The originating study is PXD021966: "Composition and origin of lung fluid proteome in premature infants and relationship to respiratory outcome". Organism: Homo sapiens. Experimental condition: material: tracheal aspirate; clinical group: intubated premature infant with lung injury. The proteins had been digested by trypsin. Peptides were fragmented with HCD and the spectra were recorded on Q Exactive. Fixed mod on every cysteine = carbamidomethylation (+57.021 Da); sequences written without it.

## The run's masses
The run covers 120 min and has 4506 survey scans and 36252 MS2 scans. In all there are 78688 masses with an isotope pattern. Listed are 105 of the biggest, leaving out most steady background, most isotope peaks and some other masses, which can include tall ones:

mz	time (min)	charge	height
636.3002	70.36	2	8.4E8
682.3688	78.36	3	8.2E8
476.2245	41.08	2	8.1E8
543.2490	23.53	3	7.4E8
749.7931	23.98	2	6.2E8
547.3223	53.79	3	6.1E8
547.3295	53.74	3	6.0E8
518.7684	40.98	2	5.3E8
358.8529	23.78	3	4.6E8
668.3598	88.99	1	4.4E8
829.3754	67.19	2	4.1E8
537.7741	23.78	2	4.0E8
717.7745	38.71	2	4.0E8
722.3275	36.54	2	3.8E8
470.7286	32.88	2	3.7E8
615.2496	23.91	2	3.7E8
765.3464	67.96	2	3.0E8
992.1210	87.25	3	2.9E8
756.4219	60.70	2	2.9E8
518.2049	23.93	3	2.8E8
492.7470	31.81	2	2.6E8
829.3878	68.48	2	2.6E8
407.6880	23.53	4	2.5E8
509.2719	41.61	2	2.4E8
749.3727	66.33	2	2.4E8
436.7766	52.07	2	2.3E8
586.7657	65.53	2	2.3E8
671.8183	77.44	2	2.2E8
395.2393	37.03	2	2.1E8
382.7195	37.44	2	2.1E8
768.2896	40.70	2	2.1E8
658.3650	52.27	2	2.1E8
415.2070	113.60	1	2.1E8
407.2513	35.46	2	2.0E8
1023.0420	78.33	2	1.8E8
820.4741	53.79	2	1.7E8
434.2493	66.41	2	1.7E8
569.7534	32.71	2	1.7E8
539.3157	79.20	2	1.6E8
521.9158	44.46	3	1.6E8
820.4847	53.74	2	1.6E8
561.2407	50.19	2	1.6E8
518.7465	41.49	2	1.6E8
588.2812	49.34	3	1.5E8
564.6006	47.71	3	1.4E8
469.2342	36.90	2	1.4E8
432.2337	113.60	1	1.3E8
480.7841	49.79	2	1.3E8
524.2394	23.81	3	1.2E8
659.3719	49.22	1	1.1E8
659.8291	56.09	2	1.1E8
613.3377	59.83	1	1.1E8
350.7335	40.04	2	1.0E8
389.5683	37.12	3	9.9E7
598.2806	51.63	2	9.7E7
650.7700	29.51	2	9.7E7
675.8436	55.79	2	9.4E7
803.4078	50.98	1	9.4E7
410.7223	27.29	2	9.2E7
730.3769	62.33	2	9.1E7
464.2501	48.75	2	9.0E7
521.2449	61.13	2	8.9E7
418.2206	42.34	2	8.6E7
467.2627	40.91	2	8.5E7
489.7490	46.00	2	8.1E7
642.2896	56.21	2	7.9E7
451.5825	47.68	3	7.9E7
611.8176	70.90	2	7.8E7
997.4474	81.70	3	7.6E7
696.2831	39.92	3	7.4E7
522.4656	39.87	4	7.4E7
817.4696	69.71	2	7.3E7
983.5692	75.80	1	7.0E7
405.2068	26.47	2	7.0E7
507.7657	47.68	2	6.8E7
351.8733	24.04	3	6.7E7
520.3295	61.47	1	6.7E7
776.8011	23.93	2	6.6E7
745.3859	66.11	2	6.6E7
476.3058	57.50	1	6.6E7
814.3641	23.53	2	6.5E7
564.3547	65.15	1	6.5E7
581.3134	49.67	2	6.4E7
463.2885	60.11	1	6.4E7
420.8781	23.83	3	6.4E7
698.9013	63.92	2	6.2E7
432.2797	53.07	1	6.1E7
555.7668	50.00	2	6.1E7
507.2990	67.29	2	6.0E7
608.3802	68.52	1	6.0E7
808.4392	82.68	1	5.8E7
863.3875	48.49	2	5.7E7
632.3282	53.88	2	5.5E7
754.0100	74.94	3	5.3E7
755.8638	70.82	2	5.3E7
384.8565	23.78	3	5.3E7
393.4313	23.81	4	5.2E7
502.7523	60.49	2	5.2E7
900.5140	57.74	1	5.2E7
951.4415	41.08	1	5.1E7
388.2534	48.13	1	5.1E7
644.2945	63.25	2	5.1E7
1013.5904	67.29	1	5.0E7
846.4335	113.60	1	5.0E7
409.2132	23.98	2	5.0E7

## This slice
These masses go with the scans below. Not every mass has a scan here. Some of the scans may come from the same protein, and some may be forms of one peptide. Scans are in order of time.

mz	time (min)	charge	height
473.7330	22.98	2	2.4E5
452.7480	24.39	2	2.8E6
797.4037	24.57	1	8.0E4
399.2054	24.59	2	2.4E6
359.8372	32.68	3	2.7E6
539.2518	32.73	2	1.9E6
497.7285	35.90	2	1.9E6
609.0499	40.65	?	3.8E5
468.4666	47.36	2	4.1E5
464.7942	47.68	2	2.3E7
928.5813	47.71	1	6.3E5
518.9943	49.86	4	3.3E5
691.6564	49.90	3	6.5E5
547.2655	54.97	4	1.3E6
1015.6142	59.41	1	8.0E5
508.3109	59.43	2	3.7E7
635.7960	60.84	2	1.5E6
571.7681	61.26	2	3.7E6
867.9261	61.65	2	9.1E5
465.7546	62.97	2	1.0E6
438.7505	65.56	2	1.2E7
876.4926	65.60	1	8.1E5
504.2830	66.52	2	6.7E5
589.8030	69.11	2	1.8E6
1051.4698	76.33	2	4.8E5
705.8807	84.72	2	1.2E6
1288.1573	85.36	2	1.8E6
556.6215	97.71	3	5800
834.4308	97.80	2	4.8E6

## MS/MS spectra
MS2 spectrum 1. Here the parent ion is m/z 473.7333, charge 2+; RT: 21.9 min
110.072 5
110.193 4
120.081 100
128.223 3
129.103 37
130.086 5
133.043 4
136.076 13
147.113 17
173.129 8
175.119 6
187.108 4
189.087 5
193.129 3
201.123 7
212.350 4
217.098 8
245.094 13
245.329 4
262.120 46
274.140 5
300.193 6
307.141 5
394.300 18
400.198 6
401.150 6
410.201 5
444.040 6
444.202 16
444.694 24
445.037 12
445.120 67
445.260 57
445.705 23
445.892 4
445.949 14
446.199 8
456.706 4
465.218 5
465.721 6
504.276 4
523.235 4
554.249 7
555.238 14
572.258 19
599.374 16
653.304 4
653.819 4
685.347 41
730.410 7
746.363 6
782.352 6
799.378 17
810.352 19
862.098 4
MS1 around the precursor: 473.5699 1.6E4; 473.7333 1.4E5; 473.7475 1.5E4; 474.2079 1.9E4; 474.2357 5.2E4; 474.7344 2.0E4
Best candidate: FNIQHCK
Confidence: confident, 99%
From: Alpha-1-antitrypsin (SERPINA1, P01009)
Ions assigned:
120.081 imm(F)
262.120 b2
685.347 y5
129.103 y1-H2O
572.258 y4
147.113 y1
799.378 y6
444.202 y3
555.238 y4-NH3
245.094 b2-NH3
554.249 y4-H2O
400.198 y6++
782.352 b6-H2O
307.141 y2
110.072 imm(H)
465.218 precursor-NH3++
130.086 y1-NH3
133.043 imm(C(cam))

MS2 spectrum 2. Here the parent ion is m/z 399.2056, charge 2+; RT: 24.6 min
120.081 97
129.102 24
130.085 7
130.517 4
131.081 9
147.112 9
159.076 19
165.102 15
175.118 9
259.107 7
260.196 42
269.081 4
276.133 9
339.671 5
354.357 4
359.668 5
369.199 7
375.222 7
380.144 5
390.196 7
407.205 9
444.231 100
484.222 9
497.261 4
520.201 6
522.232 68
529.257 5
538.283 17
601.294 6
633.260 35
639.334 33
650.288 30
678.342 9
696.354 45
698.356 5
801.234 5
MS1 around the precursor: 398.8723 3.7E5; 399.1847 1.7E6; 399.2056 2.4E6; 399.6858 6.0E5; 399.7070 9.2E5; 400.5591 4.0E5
Best candidate: TGTYDLK
Confidence: confident, 99%
From: Alpha-1-antitrypsin (SERPINA1, P01009)
Ions assigned:
696.354 y6
260.196 y2
639.334 y5
129.102 y1-H2O
159.076 b2
538.283 y4
147.112 y1
678.342 y6-H2O
131.081 a2
375.222 y3
390.196 precursor-H2O++
130.085 y1-NH3
520.201 b5-H2O
380.144 internal TYD
339.671 y6-H2O++

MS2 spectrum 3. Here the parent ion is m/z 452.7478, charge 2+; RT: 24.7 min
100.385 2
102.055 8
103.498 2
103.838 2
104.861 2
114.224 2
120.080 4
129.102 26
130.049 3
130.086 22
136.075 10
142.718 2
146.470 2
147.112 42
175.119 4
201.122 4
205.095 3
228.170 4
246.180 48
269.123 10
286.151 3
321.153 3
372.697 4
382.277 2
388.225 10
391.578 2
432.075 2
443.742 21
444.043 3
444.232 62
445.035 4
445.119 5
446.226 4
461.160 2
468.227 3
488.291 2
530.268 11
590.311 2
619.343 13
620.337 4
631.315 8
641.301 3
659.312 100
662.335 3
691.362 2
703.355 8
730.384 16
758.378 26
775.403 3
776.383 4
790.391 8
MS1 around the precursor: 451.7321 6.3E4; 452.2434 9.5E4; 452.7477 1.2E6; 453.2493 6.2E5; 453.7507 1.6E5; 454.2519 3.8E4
Best candidate: ERPFEVK
Confidence: confident, 98%
From: Alpha-1-antitrypsin (SERPINA1, P01009)
Ions assigned:
659.312 b5
444.232 precursor-NH3++
246.180 y2
147.112 y1
129.102 y1-H2O
758.378 b6
130.086 y1-NH3
443.742 precursor-H2O++
730.384 a6
619.343 y5
530.268 b4
269.123 b2-NH3
388.225 y6++
631.315 a5
102.055 a1
228.170 y2-H2O
120.080 imm(F)
286.151 b2
321.153 b5-H2O++
641.301 b5-H2O

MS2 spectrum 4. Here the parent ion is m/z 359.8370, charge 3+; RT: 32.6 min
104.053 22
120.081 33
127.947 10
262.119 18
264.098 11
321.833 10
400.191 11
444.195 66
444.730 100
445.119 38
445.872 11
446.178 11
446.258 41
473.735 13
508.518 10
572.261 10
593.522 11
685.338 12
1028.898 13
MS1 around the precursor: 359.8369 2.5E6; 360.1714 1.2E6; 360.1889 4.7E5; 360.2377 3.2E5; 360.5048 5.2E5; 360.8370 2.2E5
Relative to scan 1, the neutral mass is about 131.04 Da heavier. Shared peaks include scan 1's y3, y4, y5 and y6++.
Best candidate: MFNIQHCK
Confidence: confident, 99%
From: Alpha-1-antitrypsin (SERPINA1, P01009)
Ions assigned:
444.195 y3
120.081 imm(F)
104.053 imm(M)
473.735 y7++
685.338 y5
400.191 y6++
572.261 y4

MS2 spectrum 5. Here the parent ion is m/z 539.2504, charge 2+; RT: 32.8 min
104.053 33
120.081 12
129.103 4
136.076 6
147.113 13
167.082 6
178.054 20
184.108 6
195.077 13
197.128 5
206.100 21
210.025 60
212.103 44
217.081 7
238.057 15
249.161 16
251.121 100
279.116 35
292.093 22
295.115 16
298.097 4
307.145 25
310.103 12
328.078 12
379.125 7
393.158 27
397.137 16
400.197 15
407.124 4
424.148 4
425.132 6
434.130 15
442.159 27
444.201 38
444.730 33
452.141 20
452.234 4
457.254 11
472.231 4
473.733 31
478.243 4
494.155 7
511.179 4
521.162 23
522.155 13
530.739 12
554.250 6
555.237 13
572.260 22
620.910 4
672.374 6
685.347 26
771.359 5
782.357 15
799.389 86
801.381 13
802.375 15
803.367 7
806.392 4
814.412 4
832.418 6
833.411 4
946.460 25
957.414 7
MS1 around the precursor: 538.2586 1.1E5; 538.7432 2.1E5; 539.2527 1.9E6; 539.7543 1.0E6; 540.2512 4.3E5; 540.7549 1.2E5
Same neutral mass as scan 4, at another charge and at about the same time. Shared peaks include that scan's y3, y4, y5, y6++ and y7++.
Best candidate: MFNIQHCK
Confidence: confident, 99%
From: Alpha-1-antitrypsin (SERPINA1, P01009)
Ions assigned:
251.121 a2
799.389 y6
444.201 y3
279.116 b2
104.053 imm(M)
473.733 y7++
393.158 b3
685.347 y5
307.145 y2
946.460 y7
572.260 y4
400.197 y6++
782.357 y6-NH3
147.113 y1
555.237 y4-NH3
120.081 imm(F)
530.739 precursor-NH3++
554.250 y4-H2O
771.359 b6
298.097 internal HC
129.103 y1-H2O

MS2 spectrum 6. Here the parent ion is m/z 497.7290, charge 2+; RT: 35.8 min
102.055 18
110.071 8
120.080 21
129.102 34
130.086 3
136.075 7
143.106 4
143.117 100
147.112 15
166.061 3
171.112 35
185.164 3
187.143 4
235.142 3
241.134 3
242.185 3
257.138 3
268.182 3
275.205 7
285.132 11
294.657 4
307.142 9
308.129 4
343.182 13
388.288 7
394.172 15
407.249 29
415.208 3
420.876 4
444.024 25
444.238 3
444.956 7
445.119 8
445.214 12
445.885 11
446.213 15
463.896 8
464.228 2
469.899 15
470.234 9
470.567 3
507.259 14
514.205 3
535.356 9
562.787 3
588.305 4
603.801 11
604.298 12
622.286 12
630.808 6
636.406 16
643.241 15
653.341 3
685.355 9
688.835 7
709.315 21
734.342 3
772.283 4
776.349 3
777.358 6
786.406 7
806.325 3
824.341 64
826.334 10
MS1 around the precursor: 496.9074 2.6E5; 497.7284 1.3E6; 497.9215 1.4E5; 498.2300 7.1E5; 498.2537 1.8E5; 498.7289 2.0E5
Best candidate: GLDSDLSCK
Confidence: confident, 99%
From: Pigment epithelium-derived factor (SERPINF1, P36955)
Ions assigned:
143.117 a2
824.341 y7
171.112 b2
129.102 y1-H2O
709.315 y6
394.172 y3
147.112 y1
507.259 y4
622.286 y5
307.142 y2
130.086 y1-NH3
806.325 y7-H2O

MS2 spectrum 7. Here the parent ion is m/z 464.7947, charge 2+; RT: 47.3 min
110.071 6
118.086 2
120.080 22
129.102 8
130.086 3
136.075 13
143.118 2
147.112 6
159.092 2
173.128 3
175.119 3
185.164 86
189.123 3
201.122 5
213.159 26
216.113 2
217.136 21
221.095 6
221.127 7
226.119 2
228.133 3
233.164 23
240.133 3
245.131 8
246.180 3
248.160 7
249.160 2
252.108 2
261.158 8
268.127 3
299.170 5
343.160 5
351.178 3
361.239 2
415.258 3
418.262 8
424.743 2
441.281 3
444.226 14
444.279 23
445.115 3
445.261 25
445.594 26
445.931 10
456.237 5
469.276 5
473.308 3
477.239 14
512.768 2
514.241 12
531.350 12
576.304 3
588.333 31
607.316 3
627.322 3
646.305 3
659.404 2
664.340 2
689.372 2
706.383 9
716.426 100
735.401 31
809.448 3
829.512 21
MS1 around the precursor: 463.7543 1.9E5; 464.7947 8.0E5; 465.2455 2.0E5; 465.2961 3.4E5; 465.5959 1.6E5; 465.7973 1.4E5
Best candidate: VLGQLGITK
Confidence: confident, 99%
From: Alpha-1-antitrypsin (SERPINA1, P01009)
Ions assigned:
716.426 y7
185.164 a2
213.159 b2
829.512 y8
531.350 y5
418.262 y4
129.102 y1-H2O
248.160 y2
147.112 y1
201.122 y4-NH3++
299.170 internal LGQ
415.258 y8++
130.086 y1-NH3
659.404 y6
361.239 y3

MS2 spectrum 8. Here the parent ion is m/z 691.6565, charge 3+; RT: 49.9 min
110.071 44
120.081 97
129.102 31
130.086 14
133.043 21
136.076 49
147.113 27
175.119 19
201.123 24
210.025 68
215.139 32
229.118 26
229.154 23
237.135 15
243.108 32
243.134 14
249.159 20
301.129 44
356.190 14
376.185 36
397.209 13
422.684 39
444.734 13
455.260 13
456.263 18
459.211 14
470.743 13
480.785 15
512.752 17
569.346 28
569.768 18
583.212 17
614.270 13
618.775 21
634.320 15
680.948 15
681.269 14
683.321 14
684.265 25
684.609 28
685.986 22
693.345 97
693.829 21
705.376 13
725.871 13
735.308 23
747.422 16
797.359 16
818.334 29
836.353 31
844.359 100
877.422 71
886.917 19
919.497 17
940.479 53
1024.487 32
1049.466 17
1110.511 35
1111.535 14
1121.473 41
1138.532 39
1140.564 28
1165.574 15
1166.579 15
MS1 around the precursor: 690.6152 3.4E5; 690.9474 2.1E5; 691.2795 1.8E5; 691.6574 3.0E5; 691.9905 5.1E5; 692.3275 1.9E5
Best candidate: YHSEAFTVNFGDTEEAKK
Confidence: fairly confident, 90%
From: Alpha-1-antitrypsin (SERPINA1, P01009)
Ions assigned:
120.081 imm(F)
877.422 y8
136.076 imm(Y)
301.129 b2
110.071 imm(H)
1138.532 y10
1024.487 y9
836.353 b7
129.102 y1-H2O
147.113 y1
735.308 b6
685.986 precursor-NH3+++
886.917 y16++
569.768 y10++
1049.466 b9
512.752 y9++
459.211 b8-H2O++
130.086 y1-NH3
705.376 y6

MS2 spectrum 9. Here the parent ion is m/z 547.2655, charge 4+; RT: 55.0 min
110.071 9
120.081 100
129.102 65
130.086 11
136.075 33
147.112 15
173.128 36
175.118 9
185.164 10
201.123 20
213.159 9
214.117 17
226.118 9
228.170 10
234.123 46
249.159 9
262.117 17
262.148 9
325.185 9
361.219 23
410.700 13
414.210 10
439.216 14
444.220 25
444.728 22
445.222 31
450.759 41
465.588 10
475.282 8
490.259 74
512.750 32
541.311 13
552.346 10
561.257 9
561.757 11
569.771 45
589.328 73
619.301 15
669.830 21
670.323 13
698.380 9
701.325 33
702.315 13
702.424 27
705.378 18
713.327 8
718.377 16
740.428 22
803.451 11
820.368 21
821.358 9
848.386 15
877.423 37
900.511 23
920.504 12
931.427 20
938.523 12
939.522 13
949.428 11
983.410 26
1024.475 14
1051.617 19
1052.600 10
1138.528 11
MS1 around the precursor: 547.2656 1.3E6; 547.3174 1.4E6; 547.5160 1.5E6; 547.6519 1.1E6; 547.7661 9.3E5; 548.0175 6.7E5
Relative to scan 8, this peptide measures about 113.09 Da heavier. Recurring here: scan 8's y1, y6, y8, y9, y9++, y10 and y10++. Moved by the same mass: that scan's b2 to 414.210 (b3 here), b6 to 848.386 (b7 here), b7 to 949.428 (b8 here).
Best candidate: LYHSEAFTVNFGDTEEAKK
Confidence: confident, 99%
From: Alpha-1-antitrypsin (SERPINA1, P01009)
Ions assigned:
120.081 imm(F)
129.102 y1-H2O
569.771 y10++
877.423 y8
701.325 b6
136.075 imm(Y)
512.750 y9++
669.830 y12++
931.427 b8-H2O
705.378 y6
848.386 b7
619.301 y11++
147.112 y1
439.216 y8++
1024.475 y9
410.700 y7++
1138.528 y10
949.428 b8
561.757 y10-NH3++ isotope
130.086 y1-NH3
414.210 b3
110.071 imm(H)
249.159 a2
561.257 y10-NH3++
475.282 y4

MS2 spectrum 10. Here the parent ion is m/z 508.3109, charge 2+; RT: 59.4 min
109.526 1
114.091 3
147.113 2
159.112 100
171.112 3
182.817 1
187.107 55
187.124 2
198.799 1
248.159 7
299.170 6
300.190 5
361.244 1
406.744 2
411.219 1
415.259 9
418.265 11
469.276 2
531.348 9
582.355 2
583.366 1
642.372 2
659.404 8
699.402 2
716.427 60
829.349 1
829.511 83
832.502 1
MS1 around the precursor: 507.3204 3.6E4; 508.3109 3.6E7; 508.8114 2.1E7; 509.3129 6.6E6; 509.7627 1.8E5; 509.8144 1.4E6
Against scan 7, this peptide measures about 87.03 Da heavier. Recurring here: that scan's y2, y3, y4, y5, y6, y7, y8 and y8++. Shifted by that mass: scan 7's b2 to 300.190 (b3 here).
Best candidate: SVLGQLGITK
Confidence: confident, 99%
From: Alpha-1-antitrypsin (SERPINA1, P01009)
Ions assigned:
159.112 a2
829.511 y8
716.427 y7
187.107 b2
418.265 y4
415.259 y8++
531.348 y5
659.404 y6
248.159 y2
299.170 internal LGQ
300.190 b3
171.112 internal LG
699.402 y7-NH3
147.113 y1
406.744 y8-NH3++
361.244 y3

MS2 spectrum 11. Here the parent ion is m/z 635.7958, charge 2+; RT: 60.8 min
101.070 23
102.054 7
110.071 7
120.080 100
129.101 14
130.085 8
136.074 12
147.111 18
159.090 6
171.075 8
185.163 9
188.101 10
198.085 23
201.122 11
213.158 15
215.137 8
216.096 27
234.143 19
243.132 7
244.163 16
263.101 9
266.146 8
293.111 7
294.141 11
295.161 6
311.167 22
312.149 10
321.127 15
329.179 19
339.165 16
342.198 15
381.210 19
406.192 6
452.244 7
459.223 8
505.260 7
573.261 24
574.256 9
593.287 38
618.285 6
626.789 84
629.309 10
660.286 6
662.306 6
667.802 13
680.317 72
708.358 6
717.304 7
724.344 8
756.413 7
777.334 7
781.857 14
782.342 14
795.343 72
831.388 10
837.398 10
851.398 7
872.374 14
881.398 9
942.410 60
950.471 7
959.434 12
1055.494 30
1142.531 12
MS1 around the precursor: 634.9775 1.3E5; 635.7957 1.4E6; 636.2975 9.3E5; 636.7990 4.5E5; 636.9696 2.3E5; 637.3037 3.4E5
Best candidate: QSLFDSPDFSK
Confidence: confident, 99%
From: Pigment epithelium-derived factor (SERPINF1, P36955)
Ions assigned:
120.080 imm(F)
626.789 precursor-H2O++
680.317 y6
795.343 y7
942.410 y8
593.287 y5
1055.494 y9
216.096 b2
573.261 b5-H2O
198.085 b2-H2O
101.070 a1
311.167 b3-H2O
381.210 y3
234.143 y2
329.179 b3
147.111 y1
872.374 b8-H2O
129.101 y1-H2O
1142.531 y10
201.122 internal SL
188.101 a2
312.149 b3-NH3
263.101 internal FD
130.085 y1-NH3
459.223 b4-NH3
777.334 y7-H2O
662.306 y6-H2O
660.286 b6-H2O

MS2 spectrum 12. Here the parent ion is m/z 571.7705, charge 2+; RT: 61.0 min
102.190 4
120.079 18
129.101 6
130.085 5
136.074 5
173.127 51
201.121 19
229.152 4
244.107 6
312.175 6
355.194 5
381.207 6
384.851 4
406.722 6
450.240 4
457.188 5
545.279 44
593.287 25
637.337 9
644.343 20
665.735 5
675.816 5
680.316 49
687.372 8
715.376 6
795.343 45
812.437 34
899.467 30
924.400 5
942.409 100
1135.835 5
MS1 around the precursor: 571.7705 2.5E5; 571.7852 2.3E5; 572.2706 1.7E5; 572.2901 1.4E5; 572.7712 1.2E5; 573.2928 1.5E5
Compared with scan 11, the neutral mass is about 128.05 Da lighter. Recurring here: that scan's y3, y5, y6, y7 and y8. Shifted by that mass: that scan's b3 to 201.121 (b2 here).
Best candidate: SLFDSPDFSK
Confidence: confident, 99%
From: Pigment epithelium-derived factor (SERPINF1, P36955)
Ions assigned:
942.409 y8
173.127 a2
680.316 y6
795.343 y7
593.287 y5
201.121 b2
120.079 imm(F)
381.207 y3
129.101 y1-H2O
924.400 y8-H2O
130.085 y1-NH3

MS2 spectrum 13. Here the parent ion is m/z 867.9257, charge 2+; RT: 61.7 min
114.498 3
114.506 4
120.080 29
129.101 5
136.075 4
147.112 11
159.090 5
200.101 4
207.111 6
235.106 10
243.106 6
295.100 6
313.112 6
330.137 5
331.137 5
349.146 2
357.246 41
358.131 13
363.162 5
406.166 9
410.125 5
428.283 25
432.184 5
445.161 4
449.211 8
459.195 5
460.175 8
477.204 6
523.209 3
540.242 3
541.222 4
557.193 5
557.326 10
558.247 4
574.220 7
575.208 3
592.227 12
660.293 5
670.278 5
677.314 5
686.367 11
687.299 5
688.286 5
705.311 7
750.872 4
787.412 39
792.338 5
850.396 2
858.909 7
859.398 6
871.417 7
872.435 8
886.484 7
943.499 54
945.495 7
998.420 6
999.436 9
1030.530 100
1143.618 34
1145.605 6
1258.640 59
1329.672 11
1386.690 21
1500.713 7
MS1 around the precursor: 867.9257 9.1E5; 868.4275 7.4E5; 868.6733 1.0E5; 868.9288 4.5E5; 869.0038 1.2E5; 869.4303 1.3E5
Best candidate: FSNGADLSGVTEEAPLK
Confidence: confident, 99%
From: Alpha-1-antitrypsin (SERPINA1, P01009)
Ions assigned:
1030.530 y10
1258.640 y12
943.499 y9
357.246 y3
787.412 y7
1143.618 y11
120.080 imm(F)
428.283 y4
1386.690 y14
358.131 internal NGAD
592.227 b6
147.112 y1
1329.672 y13
686.367 y6
235.106 b2
557.326 y5
406.166 b4
449.211 a5
460.175 b5-NH3
886.484 y8
574.220 b6-H2O
705.311 b7
858.909 precursor-H2O++
1500.713 y15
243.106 internal NGA
477.204 b5
859.398 precursor-NH3++
207.111 a2
677.314 a7
331.137 b3-H2O
688.286 b7-NH3
459.195 b5-H2O
330.137 internal SNGA
687.299 b7-H2O
129.101 y1-H2O
792.338 b8
750.872 y15++
575.208 b6-NH3
349.146 b3

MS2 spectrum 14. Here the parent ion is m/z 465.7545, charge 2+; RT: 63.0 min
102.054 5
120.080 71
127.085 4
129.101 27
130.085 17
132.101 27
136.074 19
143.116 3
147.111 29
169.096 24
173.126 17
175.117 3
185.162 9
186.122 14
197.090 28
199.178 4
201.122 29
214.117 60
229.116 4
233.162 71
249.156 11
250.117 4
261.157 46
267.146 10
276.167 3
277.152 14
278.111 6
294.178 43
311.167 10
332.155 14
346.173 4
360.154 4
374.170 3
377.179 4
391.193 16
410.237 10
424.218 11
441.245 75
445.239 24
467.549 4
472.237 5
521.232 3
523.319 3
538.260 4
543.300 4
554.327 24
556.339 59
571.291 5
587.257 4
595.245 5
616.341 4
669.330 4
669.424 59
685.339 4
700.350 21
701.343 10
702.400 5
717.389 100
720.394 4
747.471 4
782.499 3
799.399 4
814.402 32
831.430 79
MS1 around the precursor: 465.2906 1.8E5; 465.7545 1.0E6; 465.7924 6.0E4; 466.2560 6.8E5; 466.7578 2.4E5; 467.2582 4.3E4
Best candidate: VNYIFFK
Confidence: confident, 99%
From: Alpha-1-antitrypsin (SERPINA1, P01009) (or a close relative)
Ions assigned:
717.389 y5
831.430 y6
441.245 y3
233.162 internal IF-CO
120.080 imm(F)
214.117 b2
261.157 internal IF
294.178 y2
814.402 y6-NH3
147.111 y1
197.090 b2-NH3
129.101 y1-H2O
554.327 y4
136.074 imm(Y)
130.085 y1-NH3
391.193 internal NYI
277.152 y2-NH3
186.122 a2
424.218 y3-NH3
278.111 internal NY
538.260 internal NYIF
360.154 b3-NH3
250.117 internal NY-CO
377.179 b3
276.167 y2-H2O

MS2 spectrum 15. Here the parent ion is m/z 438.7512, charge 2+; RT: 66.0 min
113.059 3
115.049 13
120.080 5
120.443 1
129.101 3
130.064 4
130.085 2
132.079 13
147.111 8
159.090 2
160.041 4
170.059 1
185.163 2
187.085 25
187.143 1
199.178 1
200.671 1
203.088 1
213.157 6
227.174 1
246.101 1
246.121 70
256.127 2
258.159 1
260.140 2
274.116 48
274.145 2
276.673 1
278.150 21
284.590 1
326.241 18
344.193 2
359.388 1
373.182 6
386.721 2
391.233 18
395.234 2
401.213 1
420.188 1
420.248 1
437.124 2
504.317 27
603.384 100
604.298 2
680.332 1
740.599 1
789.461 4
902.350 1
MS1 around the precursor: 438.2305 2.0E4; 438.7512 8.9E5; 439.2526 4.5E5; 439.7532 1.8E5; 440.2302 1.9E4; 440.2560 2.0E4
Best candidate: SWVLLMK
Confidence: confident, 99%
From: Alpha-1-antitrypsin (SERPINA1, P01009)
Ions assigned:
603.384 y5
246.121 a2
274.116 b2
504.317 y4
278.150 y2
391.233 y3
326.241 internal VLL
147.111 y1
213.157 internal VL
373.182 b3
789.461 y6
129.101 y1-H2O
159.090 imm(W)
130.085 y1-NH3
386.721 y6-NH3++
185.163 internal VL-CO
260.140 y2-H2O
395.234 y6++
227.174 internal LL
199.178 internal LL-CO

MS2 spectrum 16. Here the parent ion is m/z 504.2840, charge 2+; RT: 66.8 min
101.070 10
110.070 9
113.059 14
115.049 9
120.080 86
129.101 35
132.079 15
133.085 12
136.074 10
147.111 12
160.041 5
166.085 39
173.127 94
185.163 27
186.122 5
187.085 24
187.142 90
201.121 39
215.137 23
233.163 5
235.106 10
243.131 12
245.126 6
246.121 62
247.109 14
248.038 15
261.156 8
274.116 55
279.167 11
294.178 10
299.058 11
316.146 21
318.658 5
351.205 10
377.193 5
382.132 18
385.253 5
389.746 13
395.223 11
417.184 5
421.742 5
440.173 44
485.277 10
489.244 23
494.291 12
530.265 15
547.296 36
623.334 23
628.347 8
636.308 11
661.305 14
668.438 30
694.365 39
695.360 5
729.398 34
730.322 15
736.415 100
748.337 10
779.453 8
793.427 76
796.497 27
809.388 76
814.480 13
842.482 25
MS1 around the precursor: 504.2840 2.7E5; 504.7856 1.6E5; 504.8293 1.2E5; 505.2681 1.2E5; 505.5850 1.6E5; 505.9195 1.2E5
Best candidate: DIKQMLLF
Confidence: tentative, 40%
Alternatives: other [tentative, 60%]
From: Transcription termination factor 3, mitochondrial (MTERF3, Q96E29), if the peptide is right
Ions assigned:
120.080 imm(F)
166.085 y1
201.121 a2
729.398 b6
842.482 b7
279.167 y2
485.277 b4
101.070 imm(Q)
779.453 y6
421.742 b7++

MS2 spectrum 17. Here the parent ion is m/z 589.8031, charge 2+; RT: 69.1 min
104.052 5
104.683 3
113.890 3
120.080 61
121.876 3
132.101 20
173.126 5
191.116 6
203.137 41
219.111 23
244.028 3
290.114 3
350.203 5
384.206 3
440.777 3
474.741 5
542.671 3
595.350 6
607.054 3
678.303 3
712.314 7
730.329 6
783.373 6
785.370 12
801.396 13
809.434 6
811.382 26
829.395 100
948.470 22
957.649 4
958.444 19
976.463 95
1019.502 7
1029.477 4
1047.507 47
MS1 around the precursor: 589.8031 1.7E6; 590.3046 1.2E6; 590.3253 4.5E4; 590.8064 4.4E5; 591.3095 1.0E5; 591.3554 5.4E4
Best candidate: ELDRDTVFAL
Confidence: leaning, 80%
Alternatives: other [doubtful, 20%]
From: Alpha-1-antitrypsin (SERPINA1, P01009), if the peptide is right
Ions assigned:
829.395 b7
976.463 b8
120.080 imm(F)
1047.507 b9
203.137 y2
811.382 b7-H2O
219.111 internal FA
948.470 a8
132.101 y1
1019.502 a9
712.314 b6-H2O
730.329 b6
191.116 internal FA-CO
350.203 y3

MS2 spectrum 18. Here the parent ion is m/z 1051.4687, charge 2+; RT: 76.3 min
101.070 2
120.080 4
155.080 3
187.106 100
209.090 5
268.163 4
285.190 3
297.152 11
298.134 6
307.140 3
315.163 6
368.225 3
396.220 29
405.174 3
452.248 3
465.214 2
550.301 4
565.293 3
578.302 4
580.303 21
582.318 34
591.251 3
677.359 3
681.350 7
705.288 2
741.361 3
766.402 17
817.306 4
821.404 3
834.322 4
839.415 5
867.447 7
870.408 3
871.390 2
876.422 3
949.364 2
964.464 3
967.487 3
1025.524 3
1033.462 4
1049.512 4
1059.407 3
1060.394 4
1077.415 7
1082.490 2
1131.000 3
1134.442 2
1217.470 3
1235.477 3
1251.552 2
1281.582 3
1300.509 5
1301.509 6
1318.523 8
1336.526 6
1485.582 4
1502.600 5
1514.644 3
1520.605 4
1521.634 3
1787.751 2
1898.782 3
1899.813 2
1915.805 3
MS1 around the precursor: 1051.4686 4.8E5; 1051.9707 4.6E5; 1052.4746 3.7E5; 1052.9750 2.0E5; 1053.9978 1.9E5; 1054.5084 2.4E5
Best candidate: AGFEWNEDGAGTTPSPGLQPA
Confidence: confident, 99%
From: Pigment epithelium-derived factor (SERPINF1, P36955)
Ions assigned:
187.106 y2
582.318 y6
396.220 internal PGLQ
580.303 internal PSPGLQ
766.402 y8
297.152 y3-H2O
1318.523 b13-H2O
1077.415 b10
867.447 y9
315.163 y3
1336.526 b13
298.134 y3-NH3
1502.600 b15-H2O
1520.605 b15
268.163 internal PGL
120.080 imm(F)
834.322 b7
1060.394 b10-NH3
817.306 b7-NH3
1025.524 y11
452.248 internal PSPGL
1235.477 b12
1059.407 b10-H2O
591.251 b5
1217.470 b12-H2O
1915.805 b19
1898.782 b19-NH3
405.174 b4
155.080 internal PG
565.293 y6-NH3
1787.751 b18
949.364 b8
101.070 a2
705.288 b6
1251.552 y14-NH3
1134.442 b11

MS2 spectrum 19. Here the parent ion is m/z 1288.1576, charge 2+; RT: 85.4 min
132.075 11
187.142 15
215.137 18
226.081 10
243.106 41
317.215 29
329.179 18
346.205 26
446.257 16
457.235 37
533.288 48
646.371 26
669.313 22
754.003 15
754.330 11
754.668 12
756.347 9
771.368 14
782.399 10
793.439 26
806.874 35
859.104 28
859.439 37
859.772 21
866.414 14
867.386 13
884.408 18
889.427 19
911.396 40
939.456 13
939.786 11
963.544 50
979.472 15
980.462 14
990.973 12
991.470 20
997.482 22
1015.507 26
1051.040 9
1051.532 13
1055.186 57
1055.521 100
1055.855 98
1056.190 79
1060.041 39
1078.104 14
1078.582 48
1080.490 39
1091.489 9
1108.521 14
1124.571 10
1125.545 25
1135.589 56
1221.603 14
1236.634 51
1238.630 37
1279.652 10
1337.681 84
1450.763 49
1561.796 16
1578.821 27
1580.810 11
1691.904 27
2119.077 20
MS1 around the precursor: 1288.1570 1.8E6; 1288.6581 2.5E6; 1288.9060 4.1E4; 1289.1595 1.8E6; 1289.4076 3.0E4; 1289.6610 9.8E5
Best candidate: TLNQPDSQLQLTTGN[+0.9840]GLFLSEGLK
Confidence: confident, 98%
From: Alpha-1-antitrypsin (SERPINA1, P01009)
Ions assigned:
1337.681 y13
1135.589 y11
1236.634 y12
963.544 y9
1450.763 y14
533.288 y5
243.106 internal NQ
1060.041 y20++
457.235 b4
1238.630 b11
317.215 y3
1578.821 y15
1691.904 y16
646.371 y6
793.439 y7
1125.545 b10
997.482 b9
669.313 b6
2119.077 y20
215.137 b2
884.408 b8
329.179 b3
1561.796 y15-NH3
446.257 y4
187.142 a2
979.472 b9-H2O
1108.521 b10-NH3
980.462 b9-NH3
1221.603 b11-NH3
1051.532 y20-NH3++
1279.652 precursor-NH3++
1051.040 y20-H2O++
756.347 b7

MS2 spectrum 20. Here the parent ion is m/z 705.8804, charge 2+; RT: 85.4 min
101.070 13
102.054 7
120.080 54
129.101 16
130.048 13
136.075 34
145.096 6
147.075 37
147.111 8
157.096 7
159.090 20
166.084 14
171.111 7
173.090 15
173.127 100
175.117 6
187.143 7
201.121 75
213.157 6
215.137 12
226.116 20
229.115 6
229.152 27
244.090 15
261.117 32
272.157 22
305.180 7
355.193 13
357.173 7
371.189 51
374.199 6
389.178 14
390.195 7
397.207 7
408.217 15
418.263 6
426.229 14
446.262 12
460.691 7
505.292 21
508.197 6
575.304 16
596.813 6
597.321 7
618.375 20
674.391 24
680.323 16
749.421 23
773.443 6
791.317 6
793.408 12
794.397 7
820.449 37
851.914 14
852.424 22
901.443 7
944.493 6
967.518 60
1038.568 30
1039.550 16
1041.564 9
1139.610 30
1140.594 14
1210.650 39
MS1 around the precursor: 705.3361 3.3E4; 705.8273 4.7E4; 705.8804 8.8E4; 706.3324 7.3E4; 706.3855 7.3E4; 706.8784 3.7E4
Best candidate: SIATAFAMLSLGTK
Confidence: confident, 99%
From: Alpha-1-antitrypsin (SERPINA1, P01009)
Ions assigned:
173.127 a2
201.121 b2
967.518 y9
120.080 imm(F)
1210.650 y12
820.449 y8
1139.610 y11
1038.568 y10
749.421 y7
272.157 b3
505.292 y5
618.375 y6
129.101 y1-H2O
173.090 internal AT
426.229 b5-H2O
355.193 b4-H2O
147.111 y1
171.111 internal LG
305.180 y3
418.263 y4
596.813 y12-H2O++
145.096 internal AT-CO

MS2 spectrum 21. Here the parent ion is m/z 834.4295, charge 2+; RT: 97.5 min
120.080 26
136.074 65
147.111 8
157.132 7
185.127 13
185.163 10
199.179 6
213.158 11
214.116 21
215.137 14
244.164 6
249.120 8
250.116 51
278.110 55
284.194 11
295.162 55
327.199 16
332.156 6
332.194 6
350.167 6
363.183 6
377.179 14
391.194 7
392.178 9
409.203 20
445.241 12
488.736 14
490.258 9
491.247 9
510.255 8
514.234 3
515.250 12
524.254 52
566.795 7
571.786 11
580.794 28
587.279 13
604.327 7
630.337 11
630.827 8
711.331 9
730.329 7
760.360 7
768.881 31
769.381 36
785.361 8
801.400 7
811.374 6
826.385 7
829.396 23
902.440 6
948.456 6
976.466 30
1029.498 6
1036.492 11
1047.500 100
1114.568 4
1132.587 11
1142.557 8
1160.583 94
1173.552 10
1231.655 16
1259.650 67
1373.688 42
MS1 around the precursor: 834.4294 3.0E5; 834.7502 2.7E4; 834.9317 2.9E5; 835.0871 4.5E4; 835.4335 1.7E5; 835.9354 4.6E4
Best candidate: ELDRDTVFALVNYI
Confidence: confident, 99%
From: Alpha-1-antitrypsin (SERPINA1, P01009)
Ions assigned:
1047.500 b9
1160.583 b10
1259.650 b11
136.074 imm(Y)
278.110 internal NY
295.162 y2
524.254 b9++
250.116 internal NY-CO
1373.688 b12
769.381 b13++ isotope
768.881 b13++
976.466 b8
580.794 b10++
120.080 imm(F)
829.396 b7
214.116 internal VN
409.203 y3
327.199 internal LVN
1231.655 a11
488.736 b8++
215.137 a2
377.179 internal VNY
185.127 internal AL
515.250 b9-H2O++
571.786 b10-H2O++
1132.587 a10
284.194 internal ALV
213.158 internal LV
185.163 internal LV-CO
392.178 y3-NH3
490.258 y4-H2O
491.247 y4-NH3
604.327 y5-NH3
157.132 internal AL-CO
391.194 y3-H2O
801.400 a7
730.329 b6
332.194 internal FAL
1029.498 b9-H2O

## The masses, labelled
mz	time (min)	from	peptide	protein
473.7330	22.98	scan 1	FNIQHCK	SERPINA1
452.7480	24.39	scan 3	ERPFEVK	SERPINA1
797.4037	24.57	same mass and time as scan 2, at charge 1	TGTYDLK	SERPINA1
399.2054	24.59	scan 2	TGTYDLK	SERPINA1
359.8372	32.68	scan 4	MFNIQHCK	SERPINA1
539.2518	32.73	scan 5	MFNIQHCK	SERPINA1
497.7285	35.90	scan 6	GLDSDLSCK	SERPINF1
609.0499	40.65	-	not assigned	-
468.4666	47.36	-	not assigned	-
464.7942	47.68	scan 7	VLGQLGITK	SERPINA1
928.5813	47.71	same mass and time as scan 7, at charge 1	VLGQLGITK	SERPINA1
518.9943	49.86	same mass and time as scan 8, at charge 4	YHSEAFTVNFGDTEEAKK	SERPINA1
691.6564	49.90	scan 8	YHSEAFTVNFGDTEEAKK	SERPINA1
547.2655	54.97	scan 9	LYHSEAFTVNFGDTEEAKK	SERPINA1
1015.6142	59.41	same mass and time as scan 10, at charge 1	SVLGQLGITK	SERPINA1
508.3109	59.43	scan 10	SVLGQLGITK	SERPINA1
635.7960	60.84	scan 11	QSLFDSPDFSK	SERPINF1
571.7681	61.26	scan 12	SLFDSPDFSK	SERPINF1
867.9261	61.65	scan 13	FSNGADLSGVTEEAPLK	SERPINA1
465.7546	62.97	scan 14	VNYIFFK	SERPINA1 (or a close relative)
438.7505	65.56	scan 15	SWVLLMK	SERPINA1
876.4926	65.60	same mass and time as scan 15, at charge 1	SWVLLMK	SERPINA1
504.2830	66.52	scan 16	DIKQMLLF (only a guess)	MTERF3, if the peptide is right
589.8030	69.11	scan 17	ELDRDTVFAL (uncertain)	SERPINA1, if the peptide is right
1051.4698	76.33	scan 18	AGFEWNEDGAGTTPSPGLQPA	SERPINF1
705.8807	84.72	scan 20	SIATAFAMLSLGTK	SERPINA1
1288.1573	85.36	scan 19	TLNQPDSQLQLTTGN[+0.9840]GLFLSEGLK	SERPINA1
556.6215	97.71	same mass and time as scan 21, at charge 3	ELDRDTVFALVNYI	SERPINA1
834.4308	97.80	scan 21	ELDRDTVFALVNYI	SERPINA1

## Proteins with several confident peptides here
- Scans 1, 2, 3, 4, 5, 7, 8, 9, 10, 13, 14, 15, 19, 20 and 21: 14 peptides of Alpha-1-antitrypsin (SERPINA1, P01009). These scans cover residues 80-93, 126-149, 161-179, 199-215, 219-225, 250-257, 261-267, 318-334 and 336-352 of its 418 residues. 1 of the peptides could also come from a close relative. Scan 17 may belong here too.
- Scans 6, 11, 12 and 18: 4 peptides of Pigment epithelium-derived factor (SERPINF1, P36955). These scans cover residues 254-262, 335-345 and 360-380 of its 418 residues.